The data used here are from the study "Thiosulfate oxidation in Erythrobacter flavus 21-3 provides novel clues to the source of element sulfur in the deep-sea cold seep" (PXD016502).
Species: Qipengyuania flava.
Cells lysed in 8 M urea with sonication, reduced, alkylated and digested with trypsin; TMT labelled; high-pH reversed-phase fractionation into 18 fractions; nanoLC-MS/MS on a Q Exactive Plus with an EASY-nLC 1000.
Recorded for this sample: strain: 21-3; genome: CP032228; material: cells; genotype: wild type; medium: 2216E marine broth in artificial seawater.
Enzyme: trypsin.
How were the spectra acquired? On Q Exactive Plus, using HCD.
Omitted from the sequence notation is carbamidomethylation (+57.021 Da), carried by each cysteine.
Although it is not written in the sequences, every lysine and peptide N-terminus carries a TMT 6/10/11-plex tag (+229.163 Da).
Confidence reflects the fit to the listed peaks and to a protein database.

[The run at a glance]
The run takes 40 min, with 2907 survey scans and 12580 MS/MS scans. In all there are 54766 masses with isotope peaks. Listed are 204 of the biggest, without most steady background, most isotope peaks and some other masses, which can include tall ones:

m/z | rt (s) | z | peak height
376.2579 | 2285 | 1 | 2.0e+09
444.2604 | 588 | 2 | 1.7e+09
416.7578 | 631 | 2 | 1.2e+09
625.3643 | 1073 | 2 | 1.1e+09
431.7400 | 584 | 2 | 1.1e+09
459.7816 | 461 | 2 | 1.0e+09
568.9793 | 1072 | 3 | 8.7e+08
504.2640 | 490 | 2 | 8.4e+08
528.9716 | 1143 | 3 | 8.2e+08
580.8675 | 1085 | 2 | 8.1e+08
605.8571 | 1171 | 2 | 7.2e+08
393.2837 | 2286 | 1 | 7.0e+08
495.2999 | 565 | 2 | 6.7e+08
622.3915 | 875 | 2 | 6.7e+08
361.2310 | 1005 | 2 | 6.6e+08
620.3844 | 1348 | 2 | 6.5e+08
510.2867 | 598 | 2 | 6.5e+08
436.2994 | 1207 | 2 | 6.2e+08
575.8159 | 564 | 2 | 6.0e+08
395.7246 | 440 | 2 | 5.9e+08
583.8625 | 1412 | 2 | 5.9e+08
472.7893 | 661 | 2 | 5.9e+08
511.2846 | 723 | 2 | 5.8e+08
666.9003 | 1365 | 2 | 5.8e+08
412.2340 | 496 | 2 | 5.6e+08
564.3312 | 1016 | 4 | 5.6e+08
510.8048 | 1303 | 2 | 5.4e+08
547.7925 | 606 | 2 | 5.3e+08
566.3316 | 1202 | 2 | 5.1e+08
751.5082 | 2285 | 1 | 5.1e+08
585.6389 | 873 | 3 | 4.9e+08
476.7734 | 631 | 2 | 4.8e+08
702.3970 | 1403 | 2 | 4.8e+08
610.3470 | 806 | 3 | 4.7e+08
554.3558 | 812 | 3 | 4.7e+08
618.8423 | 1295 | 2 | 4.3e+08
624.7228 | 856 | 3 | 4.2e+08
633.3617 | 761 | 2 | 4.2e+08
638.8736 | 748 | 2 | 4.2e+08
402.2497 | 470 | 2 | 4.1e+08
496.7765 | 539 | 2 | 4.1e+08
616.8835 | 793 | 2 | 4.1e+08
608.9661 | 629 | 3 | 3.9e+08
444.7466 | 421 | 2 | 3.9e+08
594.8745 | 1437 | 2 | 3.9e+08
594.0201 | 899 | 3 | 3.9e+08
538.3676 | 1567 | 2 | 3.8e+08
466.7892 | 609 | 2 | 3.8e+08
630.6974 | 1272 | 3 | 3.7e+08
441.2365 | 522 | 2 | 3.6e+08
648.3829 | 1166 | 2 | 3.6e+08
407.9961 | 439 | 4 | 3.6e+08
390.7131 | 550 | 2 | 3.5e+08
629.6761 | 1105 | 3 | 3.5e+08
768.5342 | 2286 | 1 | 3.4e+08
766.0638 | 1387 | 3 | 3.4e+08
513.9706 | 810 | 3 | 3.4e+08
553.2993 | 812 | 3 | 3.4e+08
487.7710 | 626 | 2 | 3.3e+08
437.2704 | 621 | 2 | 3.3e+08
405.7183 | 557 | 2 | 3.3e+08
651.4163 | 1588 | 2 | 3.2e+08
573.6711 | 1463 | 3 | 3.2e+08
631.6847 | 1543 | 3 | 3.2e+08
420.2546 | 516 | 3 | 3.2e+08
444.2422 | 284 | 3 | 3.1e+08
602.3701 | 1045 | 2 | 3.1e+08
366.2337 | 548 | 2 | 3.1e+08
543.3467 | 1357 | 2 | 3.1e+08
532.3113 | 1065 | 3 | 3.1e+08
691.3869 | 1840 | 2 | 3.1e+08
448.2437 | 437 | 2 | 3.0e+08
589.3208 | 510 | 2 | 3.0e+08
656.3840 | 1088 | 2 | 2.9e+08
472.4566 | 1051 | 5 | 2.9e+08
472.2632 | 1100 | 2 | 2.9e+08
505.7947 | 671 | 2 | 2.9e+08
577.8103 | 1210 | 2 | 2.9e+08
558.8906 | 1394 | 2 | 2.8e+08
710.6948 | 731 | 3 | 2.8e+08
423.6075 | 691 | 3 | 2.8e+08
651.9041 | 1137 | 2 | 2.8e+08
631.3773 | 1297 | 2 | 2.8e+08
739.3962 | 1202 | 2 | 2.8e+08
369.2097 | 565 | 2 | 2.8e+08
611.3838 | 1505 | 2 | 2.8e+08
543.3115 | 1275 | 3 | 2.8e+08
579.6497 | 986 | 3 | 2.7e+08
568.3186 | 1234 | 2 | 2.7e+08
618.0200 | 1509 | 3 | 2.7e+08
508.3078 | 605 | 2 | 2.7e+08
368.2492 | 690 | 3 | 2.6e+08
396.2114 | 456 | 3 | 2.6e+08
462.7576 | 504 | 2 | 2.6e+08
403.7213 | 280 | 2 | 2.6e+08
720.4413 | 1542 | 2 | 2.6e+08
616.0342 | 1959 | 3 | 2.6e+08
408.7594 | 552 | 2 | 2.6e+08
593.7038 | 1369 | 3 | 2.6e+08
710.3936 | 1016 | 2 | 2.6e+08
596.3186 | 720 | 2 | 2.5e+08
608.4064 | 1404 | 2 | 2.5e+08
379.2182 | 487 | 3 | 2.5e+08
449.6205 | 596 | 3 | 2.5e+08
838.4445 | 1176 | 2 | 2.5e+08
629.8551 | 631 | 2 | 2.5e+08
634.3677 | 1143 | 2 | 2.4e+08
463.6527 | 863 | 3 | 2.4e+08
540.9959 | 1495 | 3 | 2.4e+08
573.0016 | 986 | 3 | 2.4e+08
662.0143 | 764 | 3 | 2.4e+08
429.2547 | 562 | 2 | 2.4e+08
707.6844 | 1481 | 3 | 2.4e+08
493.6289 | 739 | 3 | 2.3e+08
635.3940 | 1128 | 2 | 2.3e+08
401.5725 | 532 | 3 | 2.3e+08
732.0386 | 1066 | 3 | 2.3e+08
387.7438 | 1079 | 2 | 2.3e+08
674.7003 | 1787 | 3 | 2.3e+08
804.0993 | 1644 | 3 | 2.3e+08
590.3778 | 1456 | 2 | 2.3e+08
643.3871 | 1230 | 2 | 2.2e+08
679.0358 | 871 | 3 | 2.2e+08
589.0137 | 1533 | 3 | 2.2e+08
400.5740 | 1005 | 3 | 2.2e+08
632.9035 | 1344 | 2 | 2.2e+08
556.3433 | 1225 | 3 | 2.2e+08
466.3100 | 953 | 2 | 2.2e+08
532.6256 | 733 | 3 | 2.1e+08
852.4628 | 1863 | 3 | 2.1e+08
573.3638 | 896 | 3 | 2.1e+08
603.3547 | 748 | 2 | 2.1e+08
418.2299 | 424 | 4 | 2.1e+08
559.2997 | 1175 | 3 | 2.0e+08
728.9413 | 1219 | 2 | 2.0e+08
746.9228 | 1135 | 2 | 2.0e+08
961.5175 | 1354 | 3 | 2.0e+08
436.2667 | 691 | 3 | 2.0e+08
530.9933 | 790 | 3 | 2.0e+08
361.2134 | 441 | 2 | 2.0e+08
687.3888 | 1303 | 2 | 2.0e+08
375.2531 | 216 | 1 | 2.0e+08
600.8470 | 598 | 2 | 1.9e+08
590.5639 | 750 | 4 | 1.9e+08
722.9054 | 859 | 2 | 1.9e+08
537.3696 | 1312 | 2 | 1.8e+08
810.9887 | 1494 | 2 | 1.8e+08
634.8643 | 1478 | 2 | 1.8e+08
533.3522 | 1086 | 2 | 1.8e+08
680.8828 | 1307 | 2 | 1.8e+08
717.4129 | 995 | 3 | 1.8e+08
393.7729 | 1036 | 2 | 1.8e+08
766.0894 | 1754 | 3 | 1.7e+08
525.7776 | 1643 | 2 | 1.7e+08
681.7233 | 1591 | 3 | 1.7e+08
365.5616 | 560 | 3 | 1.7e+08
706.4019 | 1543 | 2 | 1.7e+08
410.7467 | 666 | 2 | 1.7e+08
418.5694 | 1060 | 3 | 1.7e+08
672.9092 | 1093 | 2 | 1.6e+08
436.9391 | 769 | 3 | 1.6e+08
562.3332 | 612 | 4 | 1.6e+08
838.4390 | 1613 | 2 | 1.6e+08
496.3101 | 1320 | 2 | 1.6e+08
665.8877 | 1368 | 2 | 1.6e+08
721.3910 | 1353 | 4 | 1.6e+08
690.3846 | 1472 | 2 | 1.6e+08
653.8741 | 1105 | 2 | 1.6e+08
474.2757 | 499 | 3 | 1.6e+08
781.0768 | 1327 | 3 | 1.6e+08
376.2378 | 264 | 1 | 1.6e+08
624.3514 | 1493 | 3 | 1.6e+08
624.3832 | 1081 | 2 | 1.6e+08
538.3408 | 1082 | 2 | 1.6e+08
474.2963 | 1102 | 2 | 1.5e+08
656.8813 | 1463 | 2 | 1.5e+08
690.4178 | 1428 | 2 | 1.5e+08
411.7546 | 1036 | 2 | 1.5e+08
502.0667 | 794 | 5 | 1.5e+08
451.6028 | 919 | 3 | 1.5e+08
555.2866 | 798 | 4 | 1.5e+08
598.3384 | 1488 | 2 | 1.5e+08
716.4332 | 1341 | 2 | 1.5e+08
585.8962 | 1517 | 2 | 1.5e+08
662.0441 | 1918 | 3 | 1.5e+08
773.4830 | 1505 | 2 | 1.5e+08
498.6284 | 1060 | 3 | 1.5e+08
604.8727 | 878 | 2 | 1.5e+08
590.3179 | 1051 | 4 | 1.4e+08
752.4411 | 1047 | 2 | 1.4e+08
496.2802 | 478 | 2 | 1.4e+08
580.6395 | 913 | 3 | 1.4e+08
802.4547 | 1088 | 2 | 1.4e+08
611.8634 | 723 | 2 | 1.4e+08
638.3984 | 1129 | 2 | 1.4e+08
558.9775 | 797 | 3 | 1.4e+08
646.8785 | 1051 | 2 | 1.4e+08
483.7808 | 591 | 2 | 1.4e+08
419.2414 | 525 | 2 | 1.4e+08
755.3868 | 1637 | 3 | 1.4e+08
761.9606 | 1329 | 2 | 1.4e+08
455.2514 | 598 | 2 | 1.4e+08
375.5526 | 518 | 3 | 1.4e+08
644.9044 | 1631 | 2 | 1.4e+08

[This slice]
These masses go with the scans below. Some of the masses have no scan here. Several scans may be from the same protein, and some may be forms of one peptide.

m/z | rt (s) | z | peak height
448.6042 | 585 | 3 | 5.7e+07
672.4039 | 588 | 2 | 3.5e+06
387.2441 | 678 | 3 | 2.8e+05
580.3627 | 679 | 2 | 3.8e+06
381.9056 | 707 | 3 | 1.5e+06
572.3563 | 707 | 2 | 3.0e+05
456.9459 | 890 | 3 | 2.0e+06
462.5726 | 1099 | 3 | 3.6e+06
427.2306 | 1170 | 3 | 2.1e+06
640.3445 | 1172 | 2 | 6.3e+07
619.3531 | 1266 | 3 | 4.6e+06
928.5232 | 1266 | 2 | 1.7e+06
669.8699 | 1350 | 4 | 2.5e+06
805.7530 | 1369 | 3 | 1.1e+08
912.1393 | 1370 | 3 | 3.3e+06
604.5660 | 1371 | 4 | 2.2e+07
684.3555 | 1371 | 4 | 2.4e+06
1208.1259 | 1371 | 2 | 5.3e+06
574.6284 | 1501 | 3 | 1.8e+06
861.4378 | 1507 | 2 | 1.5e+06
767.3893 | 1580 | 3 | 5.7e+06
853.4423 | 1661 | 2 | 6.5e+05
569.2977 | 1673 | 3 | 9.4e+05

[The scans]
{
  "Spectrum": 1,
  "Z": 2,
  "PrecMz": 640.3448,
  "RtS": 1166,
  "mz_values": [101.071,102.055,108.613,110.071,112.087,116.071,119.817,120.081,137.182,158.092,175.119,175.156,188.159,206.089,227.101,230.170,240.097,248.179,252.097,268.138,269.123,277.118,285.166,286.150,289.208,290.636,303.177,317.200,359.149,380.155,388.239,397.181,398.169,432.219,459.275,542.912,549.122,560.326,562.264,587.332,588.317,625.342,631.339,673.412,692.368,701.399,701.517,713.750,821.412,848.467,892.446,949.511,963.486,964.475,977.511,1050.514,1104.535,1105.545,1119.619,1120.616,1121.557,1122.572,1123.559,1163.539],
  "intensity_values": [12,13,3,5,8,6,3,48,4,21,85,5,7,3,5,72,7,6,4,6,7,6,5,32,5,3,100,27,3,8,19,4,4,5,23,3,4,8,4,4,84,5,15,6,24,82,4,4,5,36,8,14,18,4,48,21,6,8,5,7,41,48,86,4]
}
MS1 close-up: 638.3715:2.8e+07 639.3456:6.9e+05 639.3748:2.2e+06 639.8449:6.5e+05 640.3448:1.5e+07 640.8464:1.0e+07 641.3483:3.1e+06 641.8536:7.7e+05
Suggested sequence: SAAELFEQR (secure, 99%)
Protein: ABC transporter substrate-binding protein (D0Y83_01375, A0A5P6N7T5, Qipengyuania flava)
What each peak is:
101.07: imm Q
102.06: imm E
112.09: imm R-NH3
120.08: imm F
158.09: y1-NH3
175.12: y1
230.17: tag ion
277.12: internal FE
285.17: y2-H2O
286.15: y2-NH3
289.21: a1
303.18: y2
317.20: b1
388.24: b2
432.22: y3
459.28: b3
560.33: a4
562.26: y4-NH3
588.32: b4
631.34: precursor-H2O++
692.37: y5
701.40: b5
821.41: y6
848.47: b6
892.45: y7
949.51: a7
963.49: y8
977.51: b7

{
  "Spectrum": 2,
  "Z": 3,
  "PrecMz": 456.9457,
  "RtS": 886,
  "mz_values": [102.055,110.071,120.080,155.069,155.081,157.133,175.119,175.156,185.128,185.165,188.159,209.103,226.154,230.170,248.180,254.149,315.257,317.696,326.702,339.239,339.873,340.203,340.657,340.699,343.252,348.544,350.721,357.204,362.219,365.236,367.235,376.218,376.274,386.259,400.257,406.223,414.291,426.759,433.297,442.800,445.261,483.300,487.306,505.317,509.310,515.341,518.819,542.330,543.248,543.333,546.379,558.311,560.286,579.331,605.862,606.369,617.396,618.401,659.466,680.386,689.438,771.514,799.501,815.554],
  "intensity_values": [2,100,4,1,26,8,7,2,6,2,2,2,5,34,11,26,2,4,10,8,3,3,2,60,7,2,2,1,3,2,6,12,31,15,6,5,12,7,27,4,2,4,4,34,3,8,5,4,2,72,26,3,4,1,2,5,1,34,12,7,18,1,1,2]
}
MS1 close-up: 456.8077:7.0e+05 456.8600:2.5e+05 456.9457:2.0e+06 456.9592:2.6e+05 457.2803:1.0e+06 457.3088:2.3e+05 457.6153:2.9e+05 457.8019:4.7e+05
Suggested sequence: LAEHALEK (secure, 99%)
Protein: Glycerol-3-phosphate dehydrogenase (D0Y83_04580, A0A5P6N9L6, Qipengyuania flava)
What each peak is:
102.06: imm E
110.07: imm H
157.13: internal AL-CO
185.13: internal AL
209.10: internal HA
230.17: tag ion
315.26: a1
340.70: b4++
343.25: b1
376.22: b5++
376.27: y1
414.29: b2
487.31: y2-H2O
505.32: y2
515.34: a3
543.33: b3
618.40: y3
680.39: b4
689.44: y4

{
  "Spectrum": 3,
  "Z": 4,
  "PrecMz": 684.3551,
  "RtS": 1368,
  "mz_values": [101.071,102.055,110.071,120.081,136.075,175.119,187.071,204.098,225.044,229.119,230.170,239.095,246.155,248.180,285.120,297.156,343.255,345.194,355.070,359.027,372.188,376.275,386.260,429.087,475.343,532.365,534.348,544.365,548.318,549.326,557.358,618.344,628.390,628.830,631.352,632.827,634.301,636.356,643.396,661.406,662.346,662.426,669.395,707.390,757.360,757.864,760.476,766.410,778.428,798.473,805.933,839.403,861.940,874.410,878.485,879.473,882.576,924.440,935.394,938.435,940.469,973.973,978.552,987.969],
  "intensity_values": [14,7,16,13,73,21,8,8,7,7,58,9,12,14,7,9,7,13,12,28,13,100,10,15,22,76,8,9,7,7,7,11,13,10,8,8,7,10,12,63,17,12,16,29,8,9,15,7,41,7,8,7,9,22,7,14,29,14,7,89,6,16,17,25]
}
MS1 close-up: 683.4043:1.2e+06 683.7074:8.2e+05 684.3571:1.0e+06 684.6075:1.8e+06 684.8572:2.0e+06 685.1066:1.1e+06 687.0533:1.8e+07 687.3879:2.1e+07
Suggested sequence: GVYSAAYADDDRYAQVVEGVK (secure, 99%)
Protein: Methylmalonyl-CoA mutase (mcmA, A0A3T1CID8, Qipengyuania flava)
What each peak is:
101.07: imm Q
102.06: imm E
136.08: imm Y
187.07: internal AD
229.12: internal VE
230.17: tag ion
376.28: y1
386.26: b2
475.34: y2
532.37: y3
549.33: b3
618.34: b4-H2O
636.36: b4
643.40: y4-H2O
661.41: y4
707.39: b5
757.36: b12++
757.86: b12++ iso1
760.48: y5
778.43: b6
861.94: y13++
874.41: b14++
938.44: b15++
987.97: b16++

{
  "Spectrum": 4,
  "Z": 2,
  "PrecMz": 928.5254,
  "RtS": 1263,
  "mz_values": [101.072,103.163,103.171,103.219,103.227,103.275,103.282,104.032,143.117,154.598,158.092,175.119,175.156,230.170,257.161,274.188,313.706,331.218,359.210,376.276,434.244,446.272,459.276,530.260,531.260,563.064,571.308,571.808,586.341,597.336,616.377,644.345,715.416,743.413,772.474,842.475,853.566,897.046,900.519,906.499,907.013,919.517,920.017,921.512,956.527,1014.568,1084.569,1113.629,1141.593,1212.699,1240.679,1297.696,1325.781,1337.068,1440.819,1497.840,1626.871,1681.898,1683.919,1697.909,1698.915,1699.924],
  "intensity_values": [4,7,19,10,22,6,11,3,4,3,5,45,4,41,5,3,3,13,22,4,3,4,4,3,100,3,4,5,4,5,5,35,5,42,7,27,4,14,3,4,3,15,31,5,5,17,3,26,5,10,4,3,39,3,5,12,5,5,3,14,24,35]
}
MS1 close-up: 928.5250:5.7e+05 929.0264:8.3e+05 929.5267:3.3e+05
Suggested sequence: EGDLVVNQGVGITAVR (secure, 99%)
Protein: Lipoprotein (D0Y83_06950, A0A5P6NAK8, Qipengyuania flava)
What each peak is:
101.07: imm Q
158.09: y1-NH3
175.12: y1
230.17: tag ion
257.16: y2-NH3
274.19: y2
331.22: a1
359.21: b1
446.27: y4
531.26: b3
616.38: y6
644.35: b4
715.42: a5
743.41: b5
772.47: y8
842.48: b6
900.52: y9
919.52: precursor-H2O++
920.02: precursor-NH3++
956.53: b7
1014.57: y10
1084.57: b8
1113.63: y11
1141.59: b9
1212.70: y12
1240.68: b10
1297.70: b11
1325.78: y13
1440.82: y14
1497.84: y15

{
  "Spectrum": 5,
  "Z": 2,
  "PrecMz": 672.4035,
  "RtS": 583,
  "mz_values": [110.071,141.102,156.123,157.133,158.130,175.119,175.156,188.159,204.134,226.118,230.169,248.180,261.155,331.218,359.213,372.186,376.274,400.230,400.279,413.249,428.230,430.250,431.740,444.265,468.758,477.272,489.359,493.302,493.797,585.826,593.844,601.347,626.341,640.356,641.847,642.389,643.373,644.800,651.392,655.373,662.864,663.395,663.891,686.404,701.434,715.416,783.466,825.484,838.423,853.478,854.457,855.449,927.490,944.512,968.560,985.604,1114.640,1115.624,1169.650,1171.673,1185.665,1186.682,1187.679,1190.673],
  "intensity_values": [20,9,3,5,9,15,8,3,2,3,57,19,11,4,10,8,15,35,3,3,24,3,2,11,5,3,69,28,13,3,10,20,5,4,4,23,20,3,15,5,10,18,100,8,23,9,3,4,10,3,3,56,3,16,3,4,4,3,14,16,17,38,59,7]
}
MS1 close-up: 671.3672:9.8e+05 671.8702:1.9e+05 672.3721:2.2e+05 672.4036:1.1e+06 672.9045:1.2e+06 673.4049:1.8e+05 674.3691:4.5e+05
Suggested sequence: EAGRPDIK (probable, 95%)
Protein: Methylmalonyl-CoA mutase (mcmA, A0A3T1CID8, Qipengyuania flava)
What each peak is:
230.17: tag ion
331.22: a1
359.21: b1
376.27: y1
428.23: b6++
430.25: b2
489.36: y2
493.30: y7++
626.34: b4-NH3
643.37: b4
663.40: precursor-H2O++
663.89: precursor-NH3++
701.43: y4
838.42: b6-NH3
855.45: b6
968.56: y7-NH3
985.60: y7

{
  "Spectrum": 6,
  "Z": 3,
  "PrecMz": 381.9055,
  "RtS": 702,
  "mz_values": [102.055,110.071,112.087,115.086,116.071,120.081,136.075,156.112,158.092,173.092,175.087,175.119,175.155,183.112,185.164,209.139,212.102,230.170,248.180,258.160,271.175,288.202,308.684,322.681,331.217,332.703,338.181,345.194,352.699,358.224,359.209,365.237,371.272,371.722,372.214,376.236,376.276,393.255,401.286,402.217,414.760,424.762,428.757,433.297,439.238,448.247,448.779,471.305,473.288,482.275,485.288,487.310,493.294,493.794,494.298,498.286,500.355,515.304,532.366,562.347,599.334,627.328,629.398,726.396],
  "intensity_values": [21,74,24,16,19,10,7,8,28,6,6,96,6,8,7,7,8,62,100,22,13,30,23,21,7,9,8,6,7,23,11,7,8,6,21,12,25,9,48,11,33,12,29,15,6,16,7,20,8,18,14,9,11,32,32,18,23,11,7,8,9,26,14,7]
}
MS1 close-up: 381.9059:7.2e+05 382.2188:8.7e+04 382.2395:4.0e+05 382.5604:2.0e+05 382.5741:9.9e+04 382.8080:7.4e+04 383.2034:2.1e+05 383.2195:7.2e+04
Suggested sequence: EREVLLR (secure, 99%)
Protein: Glycerol-3-phosphate dehydrogenase (D0Y83_04580, A0A5P6N9L6, Qipengyuania flava)
What each peak is:
102.06: imm E
112.09: imm R-NH3
158.09: y1-NH3
175.12: y1
230.17: tag ion
258.16: b2++
271.18: y2-NH3
288.20: y2
322.68: b3++
331.22: a1
359.21: b1
372.21: b4++
393.26: y6++
401.29: y3
428.76: b5++
498.29: b2-NH3
500.36: y4
627.33: b3-NH3
629.40: y5
726.40: b4-NH3

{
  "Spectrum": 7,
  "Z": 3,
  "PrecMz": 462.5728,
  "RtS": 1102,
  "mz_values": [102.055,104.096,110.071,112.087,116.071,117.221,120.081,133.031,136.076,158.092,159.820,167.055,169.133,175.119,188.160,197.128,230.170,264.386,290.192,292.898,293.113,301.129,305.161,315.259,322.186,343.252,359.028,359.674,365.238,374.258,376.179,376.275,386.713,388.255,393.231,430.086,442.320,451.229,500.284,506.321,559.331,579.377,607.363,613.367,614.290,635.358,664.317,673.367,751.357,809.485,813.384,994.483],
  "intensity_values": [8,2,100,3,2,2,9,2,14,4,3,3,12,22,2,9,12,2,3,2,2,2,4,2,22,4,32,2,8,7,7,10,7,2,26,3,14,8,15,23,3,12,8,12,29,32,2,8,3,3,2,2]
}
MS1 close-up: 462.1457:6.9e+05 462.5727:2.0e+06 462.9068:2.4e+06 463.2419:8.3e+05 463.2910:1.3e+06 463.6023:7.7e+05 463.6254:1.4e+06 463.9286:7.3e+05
Suggested sequence: YLEHYEFR (secure, 99%)
Protein: Glycerol-3-phosphate dehydrogenase (D0Y83_04580, A0A5P6N9L6, Qipengyuania flava)
What each peak is:
102.06: imm E
110.07: imm H
112.09: imm R-NH3
120.08: imm F
136.08: imm Y
158.09: y1-NH3
175.12: y1
230.17: tag ion
293.11: internal YE
301.13: internal HY
305.16: y2-NH3
322.19: y2
365.24: a1
376.18: y5++
386.71: b4++
393.23: b1
451.23: y3
506.32: b2
607.36: a3
614.29: y4
635.36: b3
751.36: y5
Looks chimeric with: LVHPVIPVER (3+), giving b2 442.32, y4 500.28, b3 579.38, y5 613.37, y7 809.49

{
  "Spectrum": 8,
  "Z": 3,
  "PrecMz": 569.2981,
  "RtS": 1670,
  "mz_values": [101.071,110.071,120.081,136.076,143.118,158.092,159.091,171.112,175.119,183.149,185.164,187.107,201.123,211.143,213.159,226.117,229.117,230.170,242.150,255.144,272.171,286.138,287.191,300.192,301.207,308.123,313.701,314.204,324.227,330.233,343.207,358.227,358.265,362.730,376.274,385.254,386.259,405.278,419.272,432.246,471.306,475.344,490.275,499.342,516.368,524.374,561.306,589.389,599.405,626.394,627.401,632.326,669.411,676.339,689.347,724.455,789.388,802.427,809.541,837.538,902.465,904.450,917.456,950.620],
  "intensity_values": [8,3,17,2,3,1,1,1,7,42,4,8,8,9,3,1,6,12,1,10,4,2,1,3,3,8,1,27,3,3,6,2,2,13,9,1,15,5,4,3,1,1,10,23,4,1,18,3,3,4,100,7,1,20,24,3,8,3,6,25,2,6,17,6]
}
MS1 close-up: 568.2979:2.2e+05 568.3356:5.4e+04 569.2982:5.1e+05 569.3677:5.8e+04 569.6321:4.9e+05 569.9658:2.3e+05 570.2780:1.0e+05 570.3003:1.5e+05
Suggested sequence: AMEAGLDIDAFAPR (secure, 99%)
Protein: Methylmalonyl-CoA mutase (mcmA, A0A3T1CID8, Qipengyuania flava)
What each peak is:
120.08: imm F
158.09: y1-NH3
175.12: y1
230.17: tag ion
242.15: internal AGL
255.14: y2-NH3
272.17: y2
286.14: internal GLD
301.21: b1
343.21: y3
432.25: b2
490.28: y4
632.33: b4
676.34: y6
689.35: b5
802.43: b6
904.45: y8
917.46: b7

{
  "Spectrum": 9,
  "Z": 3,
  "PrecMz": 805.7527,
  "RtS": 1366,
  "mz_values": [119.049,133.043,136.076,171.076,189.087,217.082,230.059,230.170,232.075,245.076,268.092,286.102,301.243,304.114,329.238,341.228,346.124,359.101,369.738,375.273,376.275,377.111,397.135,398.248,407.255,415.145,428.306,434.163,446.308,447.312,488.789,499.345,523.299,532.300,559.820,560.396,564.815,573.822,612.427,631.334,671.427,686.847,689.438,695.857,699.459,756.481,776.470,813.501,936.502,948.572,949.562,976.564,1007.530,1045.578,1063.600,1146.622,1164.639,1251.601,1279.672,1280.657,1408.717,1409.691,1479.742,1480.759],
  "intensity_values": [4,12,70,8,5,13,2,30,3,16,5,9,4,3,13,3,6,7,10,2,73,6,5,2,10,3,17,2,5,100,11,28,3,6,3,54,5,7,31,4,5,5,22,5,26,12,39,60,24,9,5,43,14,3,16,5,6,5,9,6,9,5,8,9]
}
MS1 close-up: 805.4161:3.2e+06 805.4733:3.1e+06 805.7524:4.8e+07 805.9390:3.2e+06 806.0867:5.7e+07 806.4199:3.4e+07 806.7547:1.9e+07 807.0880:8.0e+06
Suggested sequence: VVALSGGYSTDEACSELAK (secure, 99%)
Protein: a variant or close relative of fructose-bisphosphate aldolase (EKJ_15590, A0A3T1CIB2, Qipengyuania flava)
What each peak is:
133.04: imm C(cam)
136.08: imm Y
171.08: internal ST-H2O
189.09: internal ST
217.08: internal TD
230.17: tag ion
232.08: internal AC
245.08: internal DE
286.10: internal STD-H2O
301.24: a1
304.11: internal STD
329.24: b1
346.12: internal TDE
359.10: internal CSE-H2O
376.28: y1
377.11: internal CSE
428.31: b2
447.31: y2
499.35: b3
560.40: y3
612.43: b4
671.43: y4-H2O
689.44: y4
699.46: b5
756.48: b6
776.47: y5
813.50: b7
936.50: y6
948.57: a8
976.56: b8
1007.53: y7
1045.58: b9-H2O
1063.60: b9
1164.64: b10
1251.60: y9
1279.67: b11
1408.72: b12
1479.74: b13

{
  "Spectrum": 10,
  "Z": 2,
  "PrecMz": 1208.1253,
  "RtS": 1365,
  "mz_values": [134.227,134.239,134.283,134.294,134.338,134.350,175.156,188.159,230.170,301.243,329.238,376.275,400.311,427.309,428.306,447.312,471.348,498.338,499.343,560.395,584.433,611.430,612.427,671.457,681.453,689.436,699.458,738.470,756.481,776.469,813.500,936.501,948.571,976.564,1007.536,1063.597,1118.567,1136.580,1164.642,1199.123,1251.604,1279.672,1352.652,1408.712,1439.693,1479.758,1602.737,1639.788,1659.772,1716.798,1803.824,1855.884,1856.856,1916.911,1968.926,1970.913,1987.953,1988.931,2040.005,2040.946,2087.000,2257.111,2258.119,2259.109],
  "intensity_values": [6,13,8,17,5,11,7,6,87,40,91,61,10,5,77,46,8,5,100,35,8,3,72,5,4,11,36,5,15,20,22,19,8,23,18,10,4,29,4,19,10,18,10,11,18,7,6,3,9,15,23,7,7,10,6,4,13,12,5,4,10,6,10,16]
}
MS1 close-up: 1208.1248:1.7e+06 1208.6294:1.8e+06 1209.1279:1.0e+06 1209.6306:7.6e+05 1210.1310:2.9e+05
Same neutral mass as scan 9, at another charge and at about the same time. Shared peaks include scan 9's y1, y2, y3, y4, y5, y6, y7 and y9.
Suggested sequence: VVALSGGYSTDEACSELAK (secure, 99%)
Protein: a variant or close relative of fructose-bisphosphate aldolase (EKJ_15590, A0A3T1CIB2, Qipengyuania flava)
What each peak is:
230.17: tag ion
301.24: a1
329.24: b1
376.28: y1
400.31: a2
428.31: b2
447.31: y2
471.35: a3
499.34: b3
560.40: y3
584.43: a4
612.43: b4
681.45: b5-H2O
689.44: y4
699.46: b5
738.47: b6-H2O
756.48: b6
776.47: y5
813.50: b7
936.50: y6
948.57: a8
976.56: b8
1007.54: y7
1063.60: b9
1118.57: y8-H2O
1136.58: y8
1164.64: b10
1199.12: precursor-H2O++
1251.60: y9
1279.67: b11
1352.65: y10
1408.71: b12
1439.69: y11
1479.76: b13
1602.74: y12
1639.79: b14
1659.77: y13
1716.80: y14
1803.82: y15
1916.91: y16
1968.93: b17
1970.91: y17-NH3
1987.95: y17
2087.00: y18

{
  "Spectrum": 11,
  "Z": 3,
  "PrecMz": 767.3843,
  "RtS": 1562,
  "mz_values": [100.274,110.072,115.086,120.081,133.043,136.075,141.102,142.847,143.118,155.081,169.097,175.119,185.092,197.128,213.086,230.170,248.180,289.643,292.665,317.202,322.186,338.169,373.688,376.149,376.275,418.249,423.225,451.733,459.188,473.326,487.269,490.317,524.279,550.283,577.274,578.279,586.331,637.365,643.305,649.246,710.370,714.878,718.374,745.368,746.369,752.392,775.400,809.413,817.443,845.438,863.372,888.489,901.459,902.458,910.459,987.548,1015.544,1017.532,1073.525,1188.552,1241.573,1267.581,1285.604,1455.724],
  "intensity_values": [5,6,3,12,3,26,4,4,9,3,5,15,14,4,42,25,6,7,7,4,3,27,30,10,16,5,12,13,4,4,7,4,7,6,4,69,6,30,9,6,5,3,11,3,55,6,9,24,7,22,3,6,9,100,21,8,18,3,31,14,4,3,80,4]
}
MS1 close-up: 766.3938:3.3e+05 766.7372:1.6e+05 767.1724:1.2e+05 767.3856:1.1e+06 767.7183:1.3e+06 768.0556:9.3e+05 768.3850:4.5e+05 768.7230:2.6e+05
Suggested sequence: STCPAVGIPDYTGDITTFR (secure, 99%)
Protein: Lipoprotein (D0Y83_06950, A0A5P6NAK8, Qipengyuania flava)
What each peak is:
120.08: imm F
133.04: imm C(cam)
136.08: imm Y
141.10: internal PA-CO
169.10: internal PA
175.12: y1
185.09: internal PD-CO
213.09: internal PD
230.17: tag ion
317.20: b1
322.19: y2
376.15: internal PDY
418.25: b2
524.28: y4
550.28: a3
578.28: b3
637.37: y5
643.31: y11++
649.25: internal PDYTGD
718.37: a5
746.37: b5
752.39: y6
809.41: y7
817.44: a6
845.44: b6
902.46: b7
910.46: y8
987.55: a8
1015.54: b8
1073.53: y9
1188.55: y10
1267.58: y11-H2O
1285.60: y11

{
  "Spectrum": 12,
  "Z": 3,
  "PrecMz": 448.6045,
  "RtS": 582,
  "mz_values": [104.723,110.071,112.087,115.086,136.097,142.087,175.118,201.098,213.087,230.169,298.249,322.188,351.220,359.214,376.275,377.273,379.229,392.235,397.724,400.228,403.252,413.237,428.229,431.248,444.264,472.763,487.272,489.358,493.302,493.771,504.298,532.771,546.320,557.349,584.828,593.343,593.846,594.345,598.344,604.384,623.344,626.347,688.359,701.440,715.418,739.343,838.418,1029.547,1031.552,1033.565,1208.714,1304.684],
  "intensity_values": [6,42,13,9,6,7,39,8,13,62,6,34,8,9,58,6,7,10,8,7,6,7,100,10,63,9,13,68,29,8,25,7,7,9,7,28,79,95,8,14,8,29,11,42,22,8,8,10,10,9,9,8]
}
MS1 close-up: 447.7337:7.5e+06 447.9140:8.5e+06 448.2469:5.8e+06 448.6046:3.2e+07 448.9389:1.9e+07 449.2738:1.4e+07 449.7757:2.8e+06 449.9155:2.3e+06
The same neutral mass as scan 5, in a different charge state and at about the same time. Recurring here: that scan's b1, b6++, y1, y2, y4 and y7++.
Suggested sequence: EAGRPDIK (secure, 99%)
Protein: Methylmalonyl-CoA mutase (mcmA, A0A3T1CID8, Qipengyuania flava)
What each peak is:
112.09: imm R-NH3
230.17: tag ion
322.19: b4++
351.22: y4++
359.21: b1
376.28: y1
428.23: b6++
487.27: b3
489.36: y2
493.30: y7++
604.38: y3
626.35: b4-NH3
701.44: y4
838.42: b6-NH3

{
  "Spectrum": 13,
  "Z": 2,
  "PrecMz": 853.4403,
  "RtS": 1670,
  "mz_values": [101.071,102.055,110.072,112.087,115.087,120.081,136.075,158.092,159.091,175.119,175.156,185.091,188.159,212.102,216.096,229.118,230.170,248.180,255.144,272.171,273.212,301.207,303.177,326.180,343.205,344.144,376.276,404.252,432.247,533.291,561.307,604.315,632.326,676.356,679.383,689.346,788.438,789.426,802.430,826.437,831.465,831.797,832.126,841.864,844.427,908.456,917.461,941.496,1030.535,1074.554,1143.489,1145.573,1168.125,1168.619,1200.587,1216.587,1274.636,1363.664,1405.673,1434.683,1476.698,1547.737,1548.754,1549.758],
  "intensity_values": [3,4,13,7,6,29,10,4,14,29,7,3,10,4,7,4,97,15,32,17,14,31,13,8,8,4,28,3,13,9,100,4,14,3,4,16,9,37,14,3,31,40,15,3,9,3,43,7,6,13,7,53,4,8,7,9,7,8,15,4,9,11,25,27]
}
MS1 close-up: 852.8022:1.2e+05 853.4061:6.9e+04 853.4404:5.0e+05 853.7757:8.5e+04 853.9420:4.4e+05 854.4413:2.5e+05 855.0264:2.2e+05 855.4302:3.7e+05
Same neutral mass as scan 8, in a different charge state and at about the same time. Shared peaks include that scan's b2, b4, b5, b6, b7, y1, y2 and y3.
Suggested sequence: AMEAGLDIDAFAPR (secure, 99%)
Protein: Methylmalonyl-CoA mutase (mcmA, A0A3T1CID8, Qipengyuania flava)
What each peak is:
102.06: imm E
112.09: imm R-NH3
120.08: imm F
158.09: y1-NH3
175.12: y1
229.12: internal LD
230.17: tag ion
255.14: y2-NH3
272.17: y2
273.21: a1
301.21: b1
326.18: y3-NH3
343.21: y3
344.14: internal DID
404.25: a2
432.25: b2
533.29: a3
561.31: y5
632.33: b4
689.35: b5
789.43: y7
802.43: b6
844.43: precursor-H2O++
917.46: b7
1030.54: b8
1074.55: y10
1145.57: b9
1216.59: b10
1274.64: y12
1363.66: b11
1405.67: y13

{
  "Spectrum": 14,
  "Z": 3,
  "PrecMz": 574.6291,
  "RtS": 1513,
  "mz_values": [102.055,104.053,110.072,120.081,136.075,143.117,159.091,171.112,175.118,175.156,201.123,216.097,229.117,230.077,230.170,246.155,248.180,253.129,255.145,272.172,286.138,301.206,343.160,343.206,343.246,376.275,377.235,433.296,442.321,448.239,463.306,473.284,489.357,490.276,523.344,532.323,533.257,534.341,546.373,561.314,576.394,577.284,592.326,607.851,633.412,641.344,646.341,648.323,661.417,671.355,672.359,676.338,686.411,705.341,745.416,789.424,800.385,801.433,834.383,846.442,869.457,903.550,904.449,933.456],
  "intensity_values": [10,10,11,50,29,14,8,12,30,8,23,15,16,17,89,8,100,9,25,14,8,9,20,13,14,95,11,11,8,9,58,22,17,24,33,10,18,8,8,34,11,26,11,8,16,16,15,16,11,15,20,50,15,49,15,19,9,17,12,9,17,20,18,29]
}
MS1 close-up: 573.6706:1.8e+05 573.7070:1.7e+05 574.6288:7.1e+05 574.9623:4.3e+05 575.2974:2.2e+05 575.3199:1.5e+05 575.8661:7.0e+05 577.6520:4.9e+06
Against scan 8, this peptide measures about 15.99 Da heavier. Shared peaks include that scan's b1, y1, y2, y3, y4, y6 and y8. Moved by the same mass: scan 8's b2 to 448.24, b4 to 648.32, b5 to 705.34, b7 to 933.46.
Suggested sequence: AM(+15.99)EAGLDIDAFAPR (secure, 99%)
Protein: Methylmalonyl-CoA mutase (mcmA, A0A3T1CID8, Qipengyuania flava)
What each peak is:
102.06: imm E
104.05: imm M
120.08: imm F
175.12: y1
230.17: tag ion
255.15: y2-NH3
272.17: y2
286.14: internal GLD
301.21: b1
343.21: y3
448.24: b2
490.28: y4
561.31: y5
577.28: b3
641.34: b5-CH4SO
648.32: b4
676.34: y6
705.34: b5
789.42: y7
869.46: b7-CH4SO
904.45: y8
933.46: b7

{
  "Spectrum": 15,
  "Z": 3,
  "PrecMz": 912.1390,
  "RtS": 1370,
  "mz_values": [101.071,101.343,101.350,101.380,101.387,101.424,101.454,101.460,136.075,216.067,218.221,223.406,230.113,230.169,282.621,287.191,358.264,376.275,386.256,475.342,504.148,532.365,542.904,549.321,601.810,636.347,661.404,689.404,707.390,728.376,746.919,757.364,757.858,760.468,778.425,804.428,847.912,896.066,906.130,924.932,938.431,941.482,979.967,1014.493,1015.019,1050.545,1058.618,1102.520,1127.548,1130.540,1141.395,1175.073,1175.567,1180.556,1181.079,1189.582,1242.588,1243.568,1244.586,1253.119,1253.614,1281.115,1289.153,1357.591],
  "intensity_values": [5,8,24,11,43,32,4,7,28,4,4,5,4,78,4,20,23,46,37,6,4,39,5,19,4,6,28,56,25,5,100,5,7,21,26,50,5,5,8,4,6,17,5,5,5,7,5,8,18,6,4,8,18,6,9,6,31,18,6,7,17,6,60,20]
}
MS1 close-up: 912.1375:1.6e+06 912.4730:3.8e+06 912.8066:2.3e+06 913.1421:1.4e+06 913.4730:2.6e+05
Same neutral mass as scan 3, at another charge and at about the same time. The peaks in common include scan 3's b6, b12++, b15++, y1, y2, y3, y4 and y5.
Suggested sequence: GVYSAAYADDDRYAQVVEGVK (secure, 99%)
Protein: Methylmalonyl-CoA mutase (mcmA, A0A3T1CID8, Qipengyuania flava)
What each peak is:
101.07: imm Q
136.08: imm Y
230.11: internal SAA
230.17: tag ion
287.19: b1
358.26: a2
376.28: y1
386.26: b2
475.34: y2
532.37: y3
549.32: b3
636.35: b4
661.40: y4
689.40: y10++
707.39: b5
746.92: y11++
757.36: b12++
760.47: y5
778.43: b6
804.43: y12++
906.13: precursor-H2O+++
938.43: b15++
941.48: b7
1014.49: y16++
1058.62: y8
1127.55: b9
1130.54: b19++
1175.07: y19++
1175.57: y19++ iso1
1242.59: b10
1357.59: b11

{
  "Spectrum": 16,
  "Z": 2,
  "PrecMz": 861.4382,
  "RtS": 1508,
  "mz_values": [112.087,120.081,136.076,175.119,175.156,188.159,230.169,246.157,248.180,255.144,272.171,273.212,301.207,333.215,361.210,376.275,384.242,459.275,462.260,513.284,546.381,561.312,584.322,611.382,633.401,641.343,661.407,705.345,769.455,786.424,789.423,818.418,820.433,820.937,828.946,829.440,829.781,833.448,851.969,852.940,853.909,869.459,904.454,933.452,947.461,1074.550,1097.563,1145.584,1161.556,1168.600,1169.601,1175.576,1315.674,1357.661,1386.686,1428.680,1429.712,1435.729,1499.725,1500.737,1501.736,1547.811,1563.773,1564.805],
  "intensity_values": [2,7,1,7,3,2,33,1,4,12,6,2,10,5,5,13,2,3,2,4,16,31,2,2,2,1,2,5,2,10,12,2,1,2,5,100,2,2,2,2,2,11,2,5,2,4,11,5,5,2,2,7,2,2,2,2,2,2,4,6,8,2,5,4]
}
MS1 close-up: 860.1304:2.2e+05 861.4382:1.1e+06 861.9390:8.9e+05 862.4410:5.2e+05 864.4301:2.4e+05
The same neutral mass as scan 14, in a different charge state and at about the same time. Recurring here: scan 14's b1, b5, b7, y1, y2, y5, y7 and y8.
Suggested sequence: AM(+15.99)EAGLDIDAFAPR (secure, 99%)
Protein: Methylmalonyl-CoA mutase (mcmA, A0A3T1CID8, Qipengyuania flava)
What each peak is:
112.09: imm R-NH3
120.08: imm F
175.12: y1
230.17: tag ion
255.14: y2-NH3
272.17: y2
273.21: a1
301.21: b1
384.24: b2-CH4SO
513.28: b3-CH4SO
561.31: y5
584.32: b4-CH4SO
641.34: b5-CH4SO
705.35: b5
789.42: y7
818.42: b6
829.44: precursor-CH4SO++
852.94: precursor-NH3++
869.46: b7-CH4SO
904.45: y8
933.45: b7
1074.55: y10
1097.56: b9-CH4SO
1145.58: y11
1161.56: b9
1168.60: b10-CH4SO
1169.60: b10-CH4SO iso1
1315.67: b11-CH4SO
1357.66: y13-CH4SO

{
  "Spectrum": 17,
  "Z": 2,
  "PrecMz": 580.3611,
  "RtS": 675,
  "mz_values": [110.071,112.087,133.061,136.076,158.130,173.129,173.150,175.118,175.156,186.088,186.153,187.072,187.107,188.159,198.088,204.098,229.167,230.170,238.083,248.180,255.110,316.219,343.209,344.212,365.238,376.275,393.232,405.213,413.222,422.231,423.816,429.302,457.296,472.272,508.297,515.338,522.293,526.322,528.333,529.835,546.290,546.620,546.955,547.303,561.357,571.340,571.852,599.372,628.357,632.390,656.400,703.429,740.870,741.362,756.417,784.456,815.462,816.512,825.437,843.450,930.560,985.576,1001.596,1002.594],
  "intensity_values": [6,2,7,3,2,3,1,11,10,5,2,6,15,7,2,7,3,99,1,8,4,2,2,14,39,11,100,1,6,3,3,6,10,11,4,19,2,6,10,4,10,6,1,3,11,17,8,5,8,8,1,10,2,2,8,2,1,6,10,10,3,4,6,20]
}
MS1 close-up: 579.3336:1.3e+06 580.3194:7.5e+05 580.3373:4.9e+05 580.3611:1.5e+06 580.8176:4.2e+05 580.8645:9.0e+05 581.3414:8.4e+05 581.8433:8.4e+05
Suggested sequence: NLAAGQK (secure, 99%)
Protein: Methylmalonyl-CoA mutase (mcmA, A0A3T1CID8, Qipengyuania flava)
What each peak is:
230.17: tag ion
316.22: a1
344.21: b1
376.28: y1
429.30: a2
457.30: b2
528.33: b3
561.36: y3
571.85: precursor-NH3++
599.37: b4
632.39: y4
703.43: y5
784.46: b6
816.51: y6

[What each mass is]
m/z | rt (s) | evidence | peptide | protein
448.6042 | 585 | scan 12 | EAGRPDIK | mcmA
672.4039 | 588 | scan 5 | EAGRPDIK | mcmA
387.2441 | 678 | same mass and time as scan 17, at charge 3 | NLAAGQK | mcmA
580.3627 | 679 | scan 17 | NLAAGQK | mcmA
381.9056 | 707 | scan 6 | EREVLLR | Glycerol-3-phosphate dehydrogenase (A0A5P6N9L6)
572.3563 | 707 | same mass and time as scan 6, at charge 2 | EREVLLR | Glycerol-3-phosphate dehydrogenase (A0A5P6N9L6)
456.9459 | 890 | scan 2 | LAEHALEK | Glycerol-3-phosphate dehydrogenase (A0A5P6N9L6)
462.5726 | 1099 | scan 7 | YLEHYEFR | Glycerol-3-phosphate dehydrogenase (A0A5P6N9L6)
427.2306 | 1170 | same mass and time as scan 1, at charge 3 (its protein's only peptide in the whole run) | SAAELFEQR | ABC transporter substrate-binding protein (A0A5P6N7T5) (rests on one peptide)
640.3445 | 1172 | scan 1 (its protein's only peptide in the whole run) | SAAELFEQR | ABC transporter substrate-binding protein (A0A5P6N7T5) (rests on one peptide)
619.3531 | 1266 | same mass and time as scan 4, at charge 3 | EGDLVVNQGVGITAVR | Lipoprotein (A0A5P6NAK8)
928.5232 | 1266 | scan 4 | EGDLVVNQGVGITAVR | Lipoprotein (A0A5P6NAK8)
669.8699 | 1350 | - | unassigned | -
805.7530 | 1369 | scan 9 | VVALSGGYSTDEACSELAK | a variant or close relative of fructose-bisphosphate aldolase (A0A3T1CIB2)
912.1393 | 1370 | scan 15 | GVYSAAYADDDRYAQVVEGVK | mcmA
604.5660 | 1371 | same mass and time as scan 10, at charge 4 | VVALSGGYSTDEACSELAK | a variant or close relative of fructose-bisphosphate aldolase (A0A3T1CIB2)
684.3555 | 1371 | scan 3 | GVYSAAYADDDRYAQVVEGVK | mcmA
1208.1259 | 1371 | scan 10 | VVALSGGYSTDEACSELAK | a variant or close relative of fructose-bisphosphate aldolase (A0A3T1CIB2)
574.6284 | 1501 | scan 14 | AM(+15.99)EAGLDIDAFAPR | mcmA
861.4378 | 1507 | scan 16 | AM(+15.99)EAGLDIDAFAPR | mcmA
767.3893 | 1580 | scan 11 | STCPAVGIPDYTGDITTFR | Lipoprotein (A0A5P6NAK8)
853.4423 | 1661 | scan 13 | AMEAGLDIDAFAPR | mcmA
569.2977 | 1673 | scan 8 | AMEAGLDIDAFAPR | mcmA

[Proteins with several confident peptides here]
- Scans 2, 6 and 7: 3 peptides of Glycerol-3-phosphate dehydrogenase (D0Y83_04580, A0A5P6N9L6, Qipengyuania flava). These scans cover residues 56-63, 71-77 and 362-369 of its 495 residues.
- Scans 3, 5, 8, 12, 13, 14, 15, 16 and 17: 4 peptides of Methylmalonyl-CoA mutase (mcmA, A0A3T1CID8, Qipengyuania flava). These scans cover residues 91-97, 256-269, 549-569 and 655-662 of its 719 residues.
- Scans 4 and 11: 2 peptides of Lipoprotein (D0Y83_06950, A0A5P6NAK8, Qipengyuania flava). These scans cover residues 23-57 of its 217 residues.